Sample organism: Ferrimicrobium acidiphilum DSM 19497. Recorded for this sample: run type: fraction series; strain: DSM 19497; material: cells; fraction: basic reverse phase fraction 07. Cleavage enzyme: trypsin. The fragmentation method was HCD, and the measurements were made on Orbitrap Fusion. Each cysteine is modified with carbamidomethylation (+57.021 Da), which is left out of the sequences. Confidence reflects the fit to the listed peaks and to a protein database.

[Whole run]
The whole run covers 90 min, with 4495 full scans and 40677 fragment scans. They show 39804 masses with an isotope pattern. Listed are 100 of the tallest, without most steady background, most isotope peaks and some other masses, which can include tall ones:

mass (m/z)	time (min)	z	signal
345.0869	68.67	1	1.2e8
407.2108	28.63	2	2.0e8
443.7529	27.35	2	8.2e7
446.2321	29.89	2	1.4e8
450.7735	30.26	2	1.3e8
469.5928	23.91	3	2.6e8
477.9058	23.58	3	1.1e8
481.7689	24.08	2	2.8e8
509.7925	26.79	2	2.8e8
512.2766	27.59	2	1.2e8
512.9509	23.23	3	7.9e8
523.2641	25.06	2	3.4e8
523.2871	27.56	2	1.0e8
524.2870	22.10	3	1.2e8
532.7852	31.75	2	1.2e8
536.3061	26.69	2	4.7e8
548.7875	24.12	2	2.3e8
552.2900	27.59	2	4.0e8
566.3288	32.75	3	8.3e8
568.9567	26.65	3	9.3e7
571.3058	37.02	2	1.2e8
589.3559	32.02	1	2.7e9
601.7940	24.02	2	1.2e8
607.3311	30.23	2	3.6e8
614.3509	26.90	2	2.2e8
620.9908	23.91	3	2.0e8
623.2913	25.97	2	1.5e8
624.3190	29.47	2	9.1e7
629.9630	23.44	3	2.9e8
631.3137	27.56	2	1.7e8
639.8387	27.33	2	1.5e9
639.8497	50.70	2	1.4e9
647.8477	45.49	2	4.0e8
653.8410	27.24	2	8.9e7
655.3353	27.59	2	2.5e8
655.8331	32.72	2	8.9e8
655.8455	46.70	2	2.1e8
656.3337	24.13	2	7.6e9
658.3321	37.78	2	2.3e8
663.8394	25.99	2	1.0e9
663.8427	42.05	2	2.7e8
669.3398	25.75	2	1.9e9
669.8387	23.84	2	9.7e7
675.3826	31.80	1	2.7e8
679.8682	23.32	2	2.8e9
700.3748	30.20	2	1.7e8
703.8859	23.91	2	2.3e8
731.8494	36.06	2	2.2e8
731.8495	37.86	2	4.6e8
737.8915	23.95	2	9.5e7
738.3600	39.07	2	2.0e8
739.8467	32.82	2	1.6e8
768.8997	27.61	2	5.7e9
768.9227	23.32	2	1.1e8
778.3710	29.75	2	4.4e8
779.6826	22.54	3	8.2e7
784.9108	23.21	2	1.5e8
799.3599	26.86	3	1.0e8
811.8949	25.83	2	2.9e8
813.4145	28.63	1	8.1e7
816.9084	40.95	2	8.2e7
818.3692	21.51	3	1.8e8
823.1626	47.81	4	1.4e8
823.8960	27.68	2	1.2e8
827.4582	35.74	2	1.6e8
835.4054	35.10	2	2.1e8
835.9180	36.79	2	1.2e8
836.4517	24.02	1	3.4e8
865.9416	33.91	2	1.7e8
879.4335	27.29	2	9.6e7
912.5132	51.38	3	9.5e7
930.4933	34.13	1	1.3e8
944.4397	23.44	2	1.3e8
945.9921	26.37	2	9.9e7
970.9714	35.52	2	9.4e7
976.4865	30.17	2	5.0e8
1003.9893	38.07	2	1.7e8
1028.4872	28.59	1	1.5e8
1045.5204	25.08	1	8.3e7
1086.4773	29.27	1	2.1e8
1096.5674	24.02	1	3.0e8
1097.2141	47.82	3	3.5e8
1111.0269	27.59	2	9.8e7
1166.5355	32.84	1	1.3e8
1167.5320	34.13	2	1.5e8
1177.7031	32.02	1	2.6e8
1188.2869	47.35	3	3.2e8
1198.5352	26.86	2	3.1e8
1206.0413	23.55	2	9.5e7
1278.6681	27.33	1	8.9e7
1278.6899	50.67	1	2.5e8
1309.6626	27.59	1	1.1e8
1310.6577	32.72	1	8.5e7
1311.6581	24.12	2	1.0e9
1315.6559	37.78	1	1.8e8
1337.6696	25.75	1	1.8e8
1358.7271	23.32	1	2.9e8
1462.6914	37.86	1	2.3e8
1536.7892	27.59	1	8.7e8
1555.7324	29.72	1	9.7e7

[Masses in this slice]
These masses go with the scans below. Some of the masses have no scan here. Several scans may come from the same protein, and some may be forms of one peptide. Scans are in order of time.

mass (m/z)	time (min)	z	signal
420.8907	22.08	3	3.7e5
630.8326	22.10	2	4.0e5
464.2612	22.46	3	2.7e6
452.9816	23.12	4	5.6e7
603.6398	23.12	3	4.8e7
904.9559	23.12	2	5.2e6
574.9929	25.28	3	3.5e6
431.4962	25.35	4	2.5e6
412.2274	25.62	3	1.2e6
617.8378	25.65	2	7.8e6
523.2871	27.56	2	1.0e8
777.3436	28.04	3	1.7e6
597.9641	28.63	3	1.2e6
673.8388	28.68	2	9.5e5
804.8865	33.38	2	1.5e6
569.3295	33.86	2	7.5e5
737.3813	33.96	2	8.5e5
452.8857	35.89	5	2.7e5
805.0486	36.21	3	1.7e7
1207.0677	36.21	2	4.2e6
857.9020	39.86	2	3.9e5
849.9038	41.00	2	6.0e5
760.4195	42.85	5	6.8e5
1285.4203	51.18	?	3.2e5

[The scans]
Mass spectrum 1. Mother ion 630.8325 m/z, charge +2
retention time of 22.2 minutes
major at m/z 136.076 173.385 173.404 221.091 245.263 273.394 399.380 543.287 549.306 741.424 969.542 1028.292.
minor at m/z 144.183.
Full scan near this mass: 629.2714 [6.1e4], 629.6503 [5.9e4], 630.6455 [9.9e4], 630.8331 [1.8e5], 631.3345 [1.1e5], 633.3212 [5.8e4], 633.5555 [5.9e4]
Candidate: YGADIVVHSATK
Estimated confidence: 90%
Source protein: Methionine gamma-lyase (mdeA, A0A0D8FTR6)
Peak identities:
Y immonium 136.076
b2 221.091
y5 543.287
y7 741.424
y9 969.542

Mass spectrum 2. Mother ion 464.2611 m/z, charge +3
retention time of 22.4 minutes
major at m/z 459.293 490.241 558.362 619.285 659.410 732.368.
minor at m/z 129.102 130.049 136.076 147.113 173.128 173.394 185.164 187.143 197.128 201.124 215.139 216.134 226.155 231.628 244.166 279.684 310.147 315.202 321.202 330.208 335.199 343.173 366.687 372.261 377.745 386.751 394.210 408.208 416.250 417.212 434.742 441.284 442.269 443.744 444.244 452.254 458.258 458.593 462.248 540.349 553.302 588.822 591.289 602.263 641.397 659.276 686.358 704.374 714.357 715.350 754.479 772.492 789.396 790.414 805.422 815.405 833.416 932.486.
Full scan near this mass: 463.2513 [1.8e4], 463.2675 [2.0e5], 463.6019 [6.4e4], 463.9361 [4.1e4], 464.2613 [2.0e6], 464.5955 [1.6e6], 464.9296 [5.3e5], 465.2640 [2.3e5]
Candidate: REGFELTVSKPK
Estimated confidence: 99%
Source protein: Large ribosomal subunit assembly factor BipA (typA, A0A0D8FY38)
Peak identities:
y1-H2O 129.102
y1 147.113
int(TV-CO) 173.128
int(LT-CO) 187.143
int(LT-H2O) 197.128
int(TV) 201.124
int(LT) 215.139
int(SK) 216.134
y2-H2O 226.155
y2 244.166
y5++ 279.684
b5++ 310.147
int(VSK) 315.202
y6-H2O++ 321.202
y6++ 330.208
b3 343.173
b6++ 366.687
y3 372.261
y7-H2O++ 377.745
y7++ 386.751
b7-H2O++ 408.208
int(TVSK) 416.250
b7++ 417.212
y4-H2O 441.284
y4-NH3 442.269
p-H2O+++ 458.258
p-H2O+++ iso1 458.593
y4 459.293
a4 462.248
b4 490.241
y5-H2O 540.349
y5 558.362
a5 591.289
b5-NH3 602.263
b5 619.285
y6-H2O 641.397
y6 659.410
a6 704.374
b6-H2O 714.357
b6 732.368
y7-H2O 754.479
y7 772.492
a7 805.422
b7-H2O 815.405
b7 833.416
b8 932.486

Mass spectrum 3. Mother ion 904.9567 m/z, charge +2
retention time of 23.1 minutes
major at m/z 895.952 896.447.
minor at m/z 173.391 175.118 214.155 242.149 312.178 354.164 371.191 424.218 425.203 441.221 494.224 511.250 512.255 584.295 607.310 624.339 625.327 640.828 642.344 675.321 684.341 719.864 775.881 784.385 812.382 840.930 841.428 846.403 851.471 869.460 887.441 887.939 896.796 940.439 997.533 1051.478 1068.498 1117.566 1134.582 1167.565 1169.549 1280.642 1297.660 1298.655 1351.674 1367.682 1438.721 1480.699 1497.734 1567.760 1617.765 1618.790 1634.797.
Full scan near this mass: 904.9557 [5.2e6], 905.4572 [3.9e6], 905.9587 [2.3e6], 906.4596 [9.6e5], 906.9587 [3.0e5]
Candidate: QLEASLVQQHYAEHR
Estimated confidence: 99%
Source protein: Nucleoside diphosphate kinase (ndk, A0A0D8FYY3)
Peak identities:
y1 175.118
a2 214.155
b2 242.149
y2 312.178
b3-NH3 354.164
b3 371.191
b4-H2O 424.218
b4-NH3 425.203
y3 441.221
b5-H2O 511.250
y4 512.255
y9++ 584.295
b6-H2O 624.339
b6-NH3 625.327
y10++ 640.828
b6 642.344
y5 675.321
y11++ 684.341
y12++ 719.864
y13-NH3++ 775.881
y13++ 784.385
y6 812.382
y14++ 840.930
y14++ iso1 841.428
b8-H2O 851.471
p-H2O++ 895.952
p-NH3++ 896.447
y7 940.439
b9 997.533
y8-NH3 1051.478
y8 1068.498
b10-NH3 1117.566
b10 1134.582
y9 1167.565
y10 1280.642
b11 1297.660
b11 iso1 1298.655
b12-NH3 1351.674
y11 1367.682
y12 1438.721
b13-NH3 1480.699
b13 1497.734
y13 1567.760
b14-NH3 1617.765
b14 1634.797

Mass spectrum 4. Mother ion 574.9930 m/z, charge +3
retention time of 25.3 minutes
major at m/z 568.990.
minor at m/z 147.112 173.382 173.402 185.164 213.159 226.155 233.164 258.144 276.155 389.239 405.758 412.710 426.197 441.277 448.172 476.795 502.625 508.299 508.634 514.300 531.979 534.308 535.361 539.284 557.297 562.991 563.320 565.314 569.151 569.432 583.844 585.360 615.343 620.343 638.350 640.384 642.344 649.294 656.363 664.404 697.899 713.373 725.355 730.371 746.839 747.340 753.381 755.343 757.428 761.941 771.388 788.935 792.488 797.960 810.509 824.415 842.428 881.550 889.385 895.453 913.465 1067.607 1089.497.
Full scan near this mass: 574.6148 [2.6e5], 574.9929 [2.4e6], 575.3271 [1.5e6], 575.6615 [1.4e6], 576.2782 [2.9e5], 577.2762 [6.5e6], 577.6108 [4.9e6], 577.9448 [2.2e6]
Candidate: EAKDLVDAAPKPVLEK
Estimated confidence: 99%
Source protein: Large ribosomal subunit protein bL12 (rplL, A0A0D8FXJ3)
Peak identities:
y1 147.112
int(LV-CO) 185.164
int(LV) 213.159
int(PK) 226.155
y2-H2O 258.144
y2 276.155
y3 389.239
y7++ 405.758
b8-H2O++ 412.710
b4-H2O 426.197
y8++ 441.277
y9++ 476.795
y14+++ 508.299
y14+++ iso1 508.634
y15+++ 531.979
y10++ 534.308
int(PKPVL) 535.361
b5-H2O 539.284
b5 557.297
p-H2O+++ 568.990
y11++ 583.844
y5 585.360
b6-H2O 638.350
y12++ 640.384
b6 656.363
int(PKPVLE) 664.404
y13++ 697.899
b7-H2O 753.381
y14++ 761.941
b7 771.388
b15++ 788.935
y7-H2O 792.488
y7 810.509
b8-H2O 824.415
b8 842.428
y8 881.550
b9-H2O 895.453
b9 913.465
y10 1067.607

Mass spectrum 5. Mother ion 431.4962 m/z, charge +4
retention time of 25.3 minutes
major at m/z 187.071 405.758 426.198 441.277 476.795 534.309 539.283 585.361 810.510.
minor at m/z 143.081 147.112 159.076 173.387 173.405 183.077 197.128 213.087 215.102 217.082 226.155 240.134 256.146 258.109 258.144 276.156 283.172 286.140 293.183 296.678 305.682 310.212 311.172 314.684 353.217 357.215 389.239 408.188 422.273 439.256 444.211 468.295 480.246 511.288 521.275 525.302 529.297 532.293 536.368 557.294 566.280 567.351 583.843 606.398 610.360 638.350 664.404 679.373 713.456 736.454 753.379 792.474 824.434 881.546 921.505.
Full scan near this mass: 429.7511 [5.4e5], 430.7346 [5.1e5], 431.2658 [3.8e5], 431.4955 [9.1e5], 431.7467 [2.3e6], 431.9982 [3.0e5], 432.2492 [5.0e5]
The same neutral mass as scan 4, at another charge and at about the same time. Shared peaks include that scan's y5, y7, y7++, y8, y8++, y9++, y10++ and y11++.
Candidate: EAKDLVDAAPKPVLEK
Estimated confidence: 99%
Source protein: Large ribosomal subunit protein bL12 (rplL, A0A0D8FXJ3)
Peak identities:
int(AA) 143.081
y1 147.112
int(DA-CO) 159.076
b2-H2O 183.077
int(DA) 187.071
int(PV) 197.128
int(VD) 215.102
int(PK) 226.155
int(AAP) 240.134
int(DAA) 258.109
y2-H2O 258.144
y2 276.156
int(VDA) 286.140
y5++ 293.183
int(PVL) 310.212
b3-H2O 311.172
int(KDL) 357.215
y3 389.239
y7++ 405.758
int(PKPV) 422.273
b4-H2O 426.198
int(PVLE) 439.256
y8++ 441.277
b4 444.211
y9++ 476.795
y10-H2O++ 525.302
a5 529.297
y10++ 534.309
b5-H2O 539.283
b5 557.294
y5-H2O 567.351
y11++ 583.843
y5 585.361
b6-H2O 638.350
int(PKPVLE) 664.404
y6 713.456
b7-H2O 753.379
y7 810.510
y8 881.546

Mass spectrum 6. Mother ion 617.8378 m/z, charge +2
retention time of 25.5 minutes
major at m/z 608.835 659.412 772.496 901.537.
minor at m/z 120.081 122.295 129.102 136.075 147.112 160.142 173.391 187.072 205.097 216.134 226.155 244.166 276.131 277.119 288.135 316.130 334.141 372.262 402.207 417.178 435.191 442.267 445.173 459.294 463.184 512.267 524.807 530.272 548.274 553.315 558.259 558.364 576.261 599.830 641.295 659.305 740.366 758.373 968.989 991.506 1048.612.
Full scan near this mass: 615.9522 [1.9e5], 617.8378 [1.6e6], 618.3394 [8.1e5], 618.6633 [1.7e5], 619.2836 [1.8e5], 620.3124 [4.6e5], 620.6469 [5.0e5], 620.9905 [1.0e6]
Relative to scan 2, the neutral mass is about 156.10 Da lighter. The peaks in common include that scan's y1, y2, y3, y4, y5, y6 and y7. Shifted by that mass: scan 2's b3 to 187.072 (b2 here), b4 to 334.141 (b3 here), b5 to 463.184 (b4 here), b6 to 576.261 (b5 here).
Candidate: EGFELTVSKPK
Estimated confidence: 99%
Source protein: Large ribosomal subunit assembly factor BipA (typA, A0A0D8FY38)
Peak identities:
F immonium 120.081
y1-H2O 129.102
y1 147.112
b2 187.072
int(GF) 205.097
int(SK) 216.134
y2-H2O 226.155
y2 244.166
int(FE) 277.119
b3-H2O 316.130
b3 334.141
y3 372.262
a4 435.191
y4-NH3 442.267
b4-H2O 445.173
y4 459.294
b4 463.184
y9++ 524.807
a5 548.274
y10++ 553.315
b5-H2O 558.259
y5 558.364
b5 576.261
p-H2O++ 608.835
b6-H2O 659.305
y6 659.412
b7-H2O 758.373
y7 772.496
y8 901.537
b9 991.506
y9 1048.612

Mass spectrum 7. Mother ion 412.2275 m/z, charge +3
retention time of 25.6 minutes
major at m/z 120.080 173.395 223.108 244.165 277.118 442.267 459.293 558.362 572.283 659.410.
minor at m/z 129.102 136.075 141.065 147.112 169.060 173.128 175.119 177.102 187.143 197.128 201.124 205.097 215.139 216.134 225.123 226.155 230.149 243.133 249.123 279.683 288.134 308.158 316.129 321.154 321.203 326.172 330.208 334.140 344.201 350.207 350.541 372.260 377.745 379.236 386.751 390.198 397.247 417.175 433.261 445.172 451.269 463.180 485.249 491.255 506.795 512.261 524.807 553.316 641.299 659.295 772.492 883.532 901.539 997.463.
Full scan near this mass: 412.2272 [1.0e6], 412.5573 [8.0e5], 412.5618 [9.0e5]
The same neutral mass as scan 6, in a different charge state and at about the same time. The peaks in common include scan 6's y3, y4, y5, y6, y7, y8, y9++ and y10++.
Candidate: EGFELTVSKPK
Estimated confidence: 99%
Source protein: Large ribosomal subunit assembly factor BipA (typA, A0A0D8FY38)
Peak identities:
F immonium 120.080
y1-H2O 129.102
y1 147.112
b2-H2O 169.060
int(TV-CO) 173.128
int(GF-CO) 177.102
int(LT-CO) 187.143
int(LT-H2O) 197.128
int(TV) 201.124
int(GF) 205.097
int(LT) 215.139
int(SK) 216.134
int(EL-H2O) 225.123
y2-H2O 226.155
y4++ 230.149
int(EL) 243.133
y2 244.165
int(FE-CO) 249.123
int(FE) 277.118
y5++ 279.683
b3-H2O 316.129
y6-H2O++ 321.203
y6++ 330.208
b3 334.140
y9+++ 350.207
y9+++ iso1 350.541
y3 372.260
y7-H2O++ 377.745
y7++ 386.751
y4-NH3 442.267
b4-H2O 445.172
y8++ 451.269
y4 459.293
b4 463.180
y9++ 524.807
y10++ 553.316
y5 558.362
b6-H2O 659.295
y6 659.410
y7 772.492
y8-H2O 883.532
y8 901.539

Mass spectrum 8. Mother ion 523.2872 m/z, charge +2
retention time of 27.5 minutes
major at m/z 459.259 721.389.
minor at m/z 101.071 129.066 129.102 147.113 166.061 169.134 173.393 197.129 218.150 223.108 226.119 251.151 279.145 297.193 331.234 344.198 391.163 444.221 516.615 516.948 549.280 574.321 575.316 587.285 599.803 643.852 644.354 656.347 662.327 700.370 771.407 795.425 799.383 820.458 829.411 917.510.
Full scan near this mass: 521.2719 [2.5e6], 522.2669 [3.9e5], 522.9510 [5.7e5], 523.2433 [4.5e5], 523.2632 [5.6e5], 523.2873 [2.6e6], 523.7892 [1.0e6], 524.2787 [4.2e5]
Candidate: GAPVFN[Deamidated]QIAK
Estimated confidence: 75%
Alternatives: GAPVFNQ[Deamidated]IAK (20%)
Source protein: Protein translocase subunit SecD (secD, A0A0D8FXC6)
Peak identities under the best match:
a2 101.071
b2 129.066
y1-H2O 129.102
y1 147.113
int(PV-CO) 169.134
int(PV) 197.129
y2 218.150
b3 226.119
y3 331.234
int(PVF) 344.198
int(FN[Deamidated]Q) 391.163
y8++ 459.259
y5 574.321
b6 587.285
int(PVFN[Deamidated]QI) 700.370
y6 721.389
y7 820.458
y8 917.510

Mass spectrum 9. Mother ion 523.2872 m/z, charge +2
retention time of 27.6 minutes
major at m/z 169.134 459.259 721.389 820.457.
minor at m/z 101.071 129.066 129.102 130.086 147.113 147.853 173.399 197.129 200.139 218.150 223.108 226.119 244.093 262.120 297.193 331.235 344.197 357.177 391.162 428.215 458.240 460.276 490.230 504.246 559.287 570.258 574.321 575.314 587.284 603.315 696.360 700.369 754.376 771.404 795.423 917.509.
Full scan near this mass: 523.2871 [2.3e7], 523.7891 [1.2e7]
Candidate: GAPVFNQ[Deamidated]IAK
Estimated confidence: 65%
Alternatives: GAPVFN[Deamidated]QIAK (35%)
Source protein: Protein translocase subunit SecD (secD, A0A0D8FXC6)
Peak identities under the best match:
a2 101.071
b2 129.066
y1-H2O 129.102
y1-NH3 130.086
y1 147.113
int(PV-CO) 169.134
int(PV) 197.129
y2-H2O 200.139
y2 218.150
b3 226.119
int(NQ[Deamidated]) 244.093
int(FN) 262.120
y3 331.235
int(PVF) 344.197
int(NQ[Deamidated]I) 357.177
int(FNQ[Deamidated]) 391.162
int(NQ[Deamidated]IA) 428.215
int(PVFN) 458.240
y8++ 459.259
y4 460.276
int(VFNQ[Deamidated]) 490.230
int(FNQ[Deamidated]I) 504.246
y5 574.321
int(PVFNQ[Deamidated]) 587.284
int(PVFNQ[Deamidated]I) 700.369
y6 721.389
y7 820.457
y8 917.509

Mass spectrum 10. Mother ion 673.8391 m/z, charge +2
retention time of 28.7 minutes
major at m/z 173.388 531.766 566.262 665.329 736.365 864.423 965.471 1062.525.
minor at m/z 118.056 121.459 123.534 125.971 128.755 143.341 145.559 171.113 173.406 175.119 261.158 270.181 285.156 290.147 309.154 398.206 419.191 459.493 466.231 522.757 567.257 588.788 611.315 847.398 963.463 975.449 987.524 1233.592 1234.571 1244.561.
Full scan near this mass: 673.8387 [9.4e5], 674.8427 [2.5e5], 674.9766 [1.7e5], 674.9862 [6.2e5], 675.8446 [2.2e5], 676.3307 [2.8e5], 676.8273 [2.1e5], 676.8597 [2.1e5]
Candidate: LGNPTQAVFEDR
Estimated confidence: 99%
Source protein: Methionine gamma-lyase (mdeA, A0A0D8FTR6)
Peak identities:
b2 171.113
y1 175.119
b3 285.156
y2 290.147
int(PTQA) 398.206
y3 419.191
b5-NH3 466.231
y9-H2O++ 522.757
y9++ 531.766
y4 566.262
y10++ 588.788
b6 611.315
y5 665.329
y6 736.365
y7-NH3 847.398
y7 864.423
y8 965.471
y9 1062.525
y11 1233.592

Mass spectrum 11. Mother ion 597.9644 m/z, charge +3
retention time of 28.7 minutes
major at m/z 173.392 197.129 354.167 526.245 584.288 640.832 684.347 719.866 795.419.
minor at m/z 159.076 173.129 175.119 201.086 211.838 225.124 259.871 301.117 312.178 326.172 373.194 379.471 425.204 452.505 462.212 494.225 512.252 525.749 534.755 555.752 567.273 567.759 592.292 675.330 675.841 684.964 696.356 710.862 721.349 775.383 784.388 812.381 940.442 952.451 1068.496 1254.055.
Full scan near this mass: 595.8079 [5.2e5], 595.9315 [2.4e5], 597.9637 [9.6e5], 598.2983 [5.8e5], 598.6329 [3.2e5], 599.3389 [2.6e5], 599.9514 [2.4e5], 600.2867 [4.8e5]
Relative to scan 3, this peptide measures about 17.03 Da lighter. The peaks in common include that scan's y6, y7, y8, y9++, y10++, y11++, y12++ and y13++. Shifted by that mass: scan 3's b2 to 225.124, b3 to 354.167.
Candidate: [Gln->pyro-Glu]-QLEASLVQQHYAEHR
Estimated confidence: 99%
Source protein: Nucleoside diphosphate kinase (ndk, A0A0D8FYY3)
Peak identities:
int(AS) 159.076
y1 175.119
a2 197.129
int(EA) 201.086
b2 225.124
y2 312.178
a3 326.172
b3 354.167
b4 425.204
y7-NH3++ 462.212
b5-H2O 494.225
y8-H2O++ 525.749
y8-NH3++ 526.245
y8++ 534.755
y9++ 584.288
p-NH3+++ 592.292
y10++ 640.832
y5 675.330
y11++ 684.347
y12-H2O++ 710.862
y12++ 719.866
y13-H2O++ 775.383
y13++ 784.388
y6 812.381
y7 940.442
y8 1068.496

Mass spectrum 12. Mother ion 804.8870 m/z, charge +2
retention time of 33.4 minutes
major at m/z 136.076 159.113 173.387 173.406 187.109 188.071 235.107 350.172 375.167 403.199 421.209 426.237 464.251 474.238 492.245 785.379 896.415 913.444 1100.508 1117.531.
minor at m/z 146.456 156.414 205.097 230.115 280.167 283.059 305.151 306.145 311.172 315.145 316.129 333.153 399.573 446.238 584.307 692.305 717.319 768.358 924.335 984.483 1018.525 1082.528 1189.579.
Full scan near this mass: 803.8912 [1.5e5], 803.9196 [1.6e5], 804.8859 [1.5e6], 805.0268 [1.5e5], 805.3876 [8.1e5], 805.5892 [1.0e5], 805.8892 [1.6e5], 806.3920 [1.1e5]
Candidate: SVYAAPVTQSASNQW
Estimated confidence: 99%
Source protein: Protein translocase subunit SecD (secD, A0A0D8FXC6)
Peak identities:
Y immonium 136.076
a2 159.113
b2 187.109
y1 205.097
int(TQ) 230.115
int(YA) 235.107
int(YAA) 306.145
y2-H2O 315.145
y2-NH3 316.129
y2 333.153
b3 350.172
b4-H2O 403.199
b4 421.209
int(PVTQ) 426.237
a5 464.251
b5-H2O 474.238
b5 492.245
int(PVTQSA) 584.307
y6 692.305
y10-NH3 1100.508
y10 1117.531

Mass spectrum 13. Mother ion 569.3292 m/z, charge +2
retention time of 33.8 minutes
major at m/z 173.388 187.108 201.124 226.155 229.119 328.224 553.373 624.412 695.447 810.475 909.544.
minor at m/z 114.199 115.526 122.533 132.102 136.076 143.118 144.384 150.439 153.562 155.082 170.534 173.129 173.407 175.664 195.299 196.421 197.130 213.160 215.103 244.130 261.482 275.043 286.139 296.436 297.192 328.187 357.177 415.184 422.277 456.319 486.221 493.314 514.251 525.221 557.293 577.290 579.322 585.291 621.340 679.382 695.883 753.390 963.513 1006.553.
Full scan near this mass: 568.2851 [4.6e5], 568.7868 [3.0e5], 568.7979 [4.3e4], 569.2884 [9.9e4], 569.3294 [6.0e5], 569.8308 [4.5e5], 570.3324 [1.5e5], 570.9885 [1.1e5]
Candidate: DLVDAAPKPVL
Estimated confidence: 99%
Source protein: Large ribosomal subunit protein bL12 (rplL, A0A0D8FXJ3)
Peak identities:
y1 132.102
int(VD-CO) 187.108
int(PV) 197.130
a2 201.124
y2-H2O 213.160
int(VD) 215.103
int(PK) 226.155
b2 229.119
int(VDA) 286.139
int(APK) 297.192
b3 328.187
y3 328.224
int(VDAA) 357.177
int(PKPV) 422.277
y4 456.319
b5 514.251
y5 553.373
a6 557.293
b6 585.291
y6 624.412
y7 695.447
y8 810.475
y9 909.544
b10 1006.553

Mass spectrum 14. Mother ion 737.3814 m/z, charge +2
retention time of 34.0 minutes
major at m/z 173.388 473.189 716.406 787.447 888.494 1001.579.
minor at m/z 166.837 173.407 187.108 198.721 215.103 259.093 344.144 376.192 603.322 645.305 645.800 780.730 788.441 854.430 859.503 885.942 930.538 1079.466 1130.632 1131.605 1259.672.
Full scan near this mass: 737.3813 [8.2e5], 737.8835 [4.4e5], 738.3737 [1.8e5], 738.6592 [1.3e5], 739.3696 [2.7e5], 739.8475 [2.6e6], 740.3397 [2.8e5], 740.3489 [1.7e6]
Candidate: DVEEITALNLSNR
Estimated confidence: 99%
Source protein: histidine kinase (arlS1, A0A0D8FXY9)
Peak identities:
a2 187.108
b2 215.103
int(EE) 259.093
b3 344.144
y3 376.192
b4 473.189
y5 603.322
y6 716.406
y7 787.447
y8 888.494
y9 1001.579
y10 1130.632
y11 1259.672

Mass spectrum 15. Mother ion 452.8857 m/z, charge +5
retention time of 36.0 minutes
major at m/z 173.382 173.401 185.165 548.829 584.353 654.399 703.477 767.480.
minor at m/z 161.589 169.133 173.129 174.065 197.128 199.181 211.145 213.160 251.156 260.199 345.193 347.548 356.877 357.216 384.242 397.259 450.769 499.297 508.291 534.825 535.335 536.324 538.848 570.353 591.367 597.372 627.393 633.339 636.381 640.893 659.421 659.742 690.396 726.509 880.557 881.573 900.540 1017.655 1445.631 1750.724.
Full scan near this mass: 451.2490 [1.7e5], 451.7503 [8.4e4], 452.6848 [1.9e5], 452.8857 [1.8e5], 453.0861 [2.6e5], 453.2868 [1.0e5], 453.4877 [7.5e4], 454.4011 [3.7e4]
Candidate: LVAPIDHVKPLPVLLGTVHLK picked at isotope +1
Estimated confidence: 90%
Source protein: Adenine deaminase (adeC, A0A0D8FTF0)
Peak identities:
a2 185.165
b2 213.160
y2 260.199
y7++ 384.242
y3 397.259
y10++ 538.848
y5 597.372
y6-H2O 636.381
b12++ 640.893
y6 654.399
int(PIDHVK) 690.396
y7 767.480
y8 880.557

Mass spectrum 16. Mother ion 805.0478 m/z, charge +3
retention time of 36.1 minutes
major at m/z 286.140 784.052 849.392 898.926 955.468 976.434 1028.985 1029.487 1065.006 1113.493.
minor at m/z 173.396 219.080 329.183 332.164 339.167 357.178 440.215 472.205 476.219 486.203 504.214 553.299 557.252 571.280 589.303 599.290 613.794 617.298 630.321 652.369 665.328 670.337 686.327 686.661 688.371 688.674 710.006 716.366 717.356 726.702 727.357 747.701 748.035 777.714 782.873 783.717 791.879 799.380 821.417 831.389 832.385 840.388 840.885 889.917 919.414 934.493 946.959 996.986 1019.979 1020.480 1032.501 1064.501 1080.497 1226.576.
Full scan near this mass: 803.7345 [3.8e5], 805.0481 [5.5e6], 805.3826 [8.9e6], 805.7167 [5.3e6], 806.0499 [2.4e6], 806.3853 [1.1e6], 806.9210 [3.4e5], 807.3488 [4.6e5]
Candidate: GDLAM[Oxidation]LVDENLIHGSDSPASAER
Estimated confidence: 99%
Source protein: Nucleoside diphosphate kinase (ndk, A0A0D8FYY3)
Peak identities:
int(AM[Oxidation]) 219.080
b3 286.140
a4 329.183
int(LAM[Oxidation]) 332.164
b4-H2O 339.167
b4 357.178
b5-CH4SO 440.215
int(DENL) 472.205
a5 476.219
b5-H2O 486.203
b5 504.214
b6-CH4SO 553.299
y11++ 557.252
a6 589.303
b6-H2O 599.290
y12++ 613.794
b6 617.298
y6 630.321
b7-CH4SO 652.369
y13++ 670.337
a7 688.371
y20+++ 710.006
b7 716.366
y7 717.356
y14++ 727.357
y21+++ 747.701
y21+++ iso1 748.035
b15-NH3++ 782.873
p-CH4SO+++ 783.717
p-CH4SO+++ iso1 784.052
y15++ 791.879
p-NH3+++ 799.380
b8 831.389
y8 832.385
b16-NH3++ 840.388
y16-NH3++ 840.885
y16++ 849.392
y17-H2O++ 889.917
y17++ 898.926
y9 919.414
y18-NH3++ 946.959
y18++ 955.468
y10 976.434
y19-CH4SO++ 996.986
b20++ 1019.979
y19-NH3++ 1020.480
y19++ 1028.985
y19++ iso1 1029.487
y20-CH4SO++ 1032.501
y20++ 1064.501
y20++ iso1 1065.006
y11 1113.493
y12 1226.576

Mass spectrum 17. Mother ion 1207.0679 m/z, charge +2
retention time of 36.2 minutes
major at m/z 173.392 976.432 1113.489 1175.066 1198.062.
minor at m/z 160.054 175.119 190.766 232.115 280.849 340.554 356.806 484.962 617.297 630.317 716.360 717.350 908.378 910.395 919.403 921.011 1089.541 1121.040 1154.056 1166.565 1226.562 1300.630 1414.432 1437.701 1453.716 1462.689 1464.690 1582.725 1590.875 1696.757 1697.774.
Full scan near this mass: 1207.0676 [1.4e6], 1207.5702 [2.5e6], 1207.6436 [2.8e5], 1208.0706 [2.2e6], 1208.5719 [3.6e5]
The same neutral mass as scan 16, at another charge and at about the same time. Shared peaks include scan 16's b6, b7, y6, y7, y9, y10, y11 and y12.
Candidate: GDLAM[Oxidation]LVDENLIHGSDSPASAER
Estimated confidence: 99%
Source protein: Nucleoside diphosphate kinase (ndk, A0A0D8FYY3)
Peak identities:
y1 175.119
b6 617.297
y6 630.317
b7 716.360
y7 717.350
y9 919.403
y10 976.432
y11 1113.489
y21++ 1121.040
p-CH4SO++ 1175.066
p-H2O++ 1198.062
y12 1226.562
b12 1300.630
b13 1437.701
y14 1453.716
y15 1582.725
b16 1696.757
y16 1697.774

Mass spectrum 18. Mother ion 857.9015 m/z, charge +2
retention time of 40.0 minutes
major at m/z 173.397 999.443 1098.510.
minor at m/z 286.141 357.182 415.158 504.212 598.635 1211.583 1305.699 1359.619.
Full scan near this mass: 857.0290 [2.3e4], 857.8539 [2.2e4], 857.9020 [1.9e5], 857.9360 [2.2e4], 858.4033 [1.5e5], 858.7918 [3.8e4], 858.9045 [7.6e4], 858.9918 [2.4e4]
Compared with scan 16, this peptide measures about 698.33 Da lighter. The peaks in common include that scan's b3, b4 and b5. Moved by the same mass: that scan's y11 to 415.158 (y4 here).
Candidate: GDLAM[Oxidation]LVDENLIHGSD
Estimated confidence: 90%
Source protein: Nucleoside diphosphate kinase (ndk, A0A0D8FYY3)
Peak identities:
b3 286.141
b4 357.182
y4 415.158
b5 504.212
y9 999.443
y10 1098.510

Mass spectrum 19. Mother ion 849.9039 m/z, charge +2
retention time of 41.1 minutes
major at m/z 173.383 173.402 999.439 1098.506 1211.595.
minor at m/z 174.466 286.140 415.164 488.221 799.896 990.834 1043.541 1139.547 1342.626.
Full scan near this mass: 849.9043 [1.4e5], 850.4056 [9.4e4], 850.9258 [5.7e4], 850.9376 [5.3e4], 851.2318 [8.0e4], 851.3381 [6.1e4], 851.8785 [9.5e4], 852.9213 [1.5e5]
Compared with scan 18, this peptide measures about 16.00 Da lighter. Recurring here: scan 18's b3, y4, y9 and y10. Moved by the same mass: that scan's b5 to 488.221.
Candidate: GDLAMLVDENLIHGSD
Estimated confidence: 90%
Source protein: Nucleoside diphosphate kinase (ndk, A0A0D8FYY3)
Peak identities:
b3 286.140
y4 415.164
b5 488.221
y9 999.439
y10 1098.506
y11 1211.595
y12 1342.626

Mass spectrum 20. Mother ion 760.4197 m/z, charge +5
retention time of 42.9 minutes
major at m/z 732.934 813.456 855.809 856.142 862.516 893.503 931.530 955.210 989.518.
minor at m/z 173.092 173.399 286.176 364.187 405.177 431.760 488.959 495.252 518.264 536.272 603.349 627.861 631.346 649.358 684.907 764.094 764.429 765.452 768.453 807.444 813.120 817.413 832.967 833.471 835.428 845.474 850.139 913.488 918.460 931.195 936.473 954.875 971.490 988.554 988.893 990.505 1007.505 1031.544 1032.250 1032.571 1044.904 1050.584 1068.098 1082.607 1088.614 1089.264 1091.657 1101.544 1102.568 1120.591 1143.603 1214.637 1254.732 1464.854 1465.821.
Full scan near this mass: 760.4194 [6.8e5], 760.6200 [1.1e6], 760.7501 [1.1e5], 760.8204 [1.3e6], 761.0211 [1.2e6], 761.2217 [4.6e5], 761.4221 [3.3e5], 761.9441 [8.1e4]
Candidate: TALSYIGQ[Deamidated]TAILQFRPVLCQ[Deamidated]APLYTKPPASLHLK
Estimated confidence: 70%
Alternatives: TALSYIGQ[Deamidated]TAILQ[Deamidated]FRPVLCQAPLYTKPPASLHLK (20%)
Source protein: Protein translocase subunit SecD (secD, A0A0D8FXC6)
Peak identities under the best match:
b2 173.092
b3 286.176
int(LSY) 364.187
y8++ 431.760
y13+++ 488.959
b5-H2O 518.264
b5 536.272
int(PLYTK) 603.349
y11++ 627.861
b6-H2O 631.346
b6 649.358
y13++ 732.934
y20+++ 764.094
y20+++ iso1 764.429
y14++ 768.453
y21+++ 813.120
y21+++ iso1 813.456
b8-H2O 817.413
b8 835.428
y22+++ 855.809
y22+++ iso1 856.142
y8 862.516
y23+++ 893.503
b9-H2O 918.460
y24+++ 931.195
y24+++ iso1 931.530
b9 936.473
y25+++ 954.875
y25+++ iso1 955.210
y26+++ 988.554
y26+++ iso1 988.893
b10 1007.505
y28+++ 1050.584
y10 1091.657
b11-H2O 1102.568
b11 1120.591
y11 1254.732
y13 1464.854

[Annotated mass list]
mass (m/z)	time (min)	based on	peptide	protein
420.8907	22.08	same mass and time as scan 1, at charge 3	YGADIVVHSATK	mdeA
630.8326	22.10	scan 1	YGADIVVHSATK	mdeA
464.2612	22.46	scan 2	REGFELTVSKPK	typA
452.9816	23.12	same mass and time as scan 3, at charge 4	QLEASLVQQHYAEHR	ndk
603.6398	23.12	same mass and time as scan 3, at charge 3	QLEASLVQQHYAEHR	ndk
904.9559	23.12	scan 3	QLEASLVQQHYAEHR	ndk
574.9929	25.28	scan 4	EAKDLVDAAPKPVLEK	rplL
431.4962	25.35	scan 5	EAKDLVDAAPKPVLEK	rplL
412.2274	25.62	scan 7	EGFELTVSKPK	typA
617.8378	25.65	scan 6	EGFELTVSKPK	typA
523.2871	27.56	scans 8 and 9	GAPVFN[Deamidated]QIAK (site uncertain)	secD
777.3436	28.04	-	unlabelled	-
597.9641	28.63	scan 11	[Gln->pyro-Glu]-QLEASLVQQHYAEHR	ndk
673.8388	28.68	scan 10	LGNPTQAVFEDR	mdeA
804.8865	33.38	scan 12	SVYAAPVTQSASNQW	secD
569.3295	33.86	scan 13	DLVDAAPKPVL	rplL
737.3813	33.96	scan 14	DVEEITALNLSNR	arlS1
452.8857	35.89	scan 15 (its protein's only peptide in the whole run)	LVAPIDHVKPLPVLLGTVHLK picked at isotope +1	adeC (rests on one peptide)
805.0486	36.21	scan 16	GDLAM[Oxidation]LVDENLIHGSDSPASAER	ndk
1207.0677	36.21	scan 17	GDLAM[Oxidation]LVDENLIHGSDSPASAER	ndk
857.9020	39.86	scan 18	GDLAM[Oxidation]LVDENLIHGSD	ndk
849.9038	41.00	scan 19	GDLAMLVDENLIHGSD	ndk
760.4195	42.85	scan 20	TALSYIGQ[Deamidated]TAILQFRPVLCQ[Deamidated]APLYTKPPASLHLK (site uncertain)	secD
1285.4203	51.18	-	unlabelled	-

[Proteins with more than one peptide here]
- Scans 1 and 10: 2 peptides of Methionine gamma-lyase (mdeA, A0A0D8FTR6). These scans cover residues 58-69 and 197-208 of its 432 residues.
- Scans 2, 6 and 7: 2 peptides of Large ribosomal subunit assembly factor BipA (typA, A0A0D8FY38). These scans cover residues 375-386 of its 606 residues.
- Scans 3, 11, 16, 17, 18 and 19: 3 peptides of Nucleoside diphosphate kinase (ndk, A0A0D8FYY3). These scans cover residues 39-53 and 104-126 of its 138 residues.
- Scans 4, 5 and 13: 2 peptides of Large ribosomal subunit protein bL12 (rplL, A0A0D8FXJ3). These scans cover residues 92-107 of its 130 residues.
- Scans 8, 9, 12 and 20: 3 peptides of Protein translocase subunit SecD (secD, A0A0D8FXC6). These scans cover residues 96-129, 196-210 and 220-229 of its 500 residues.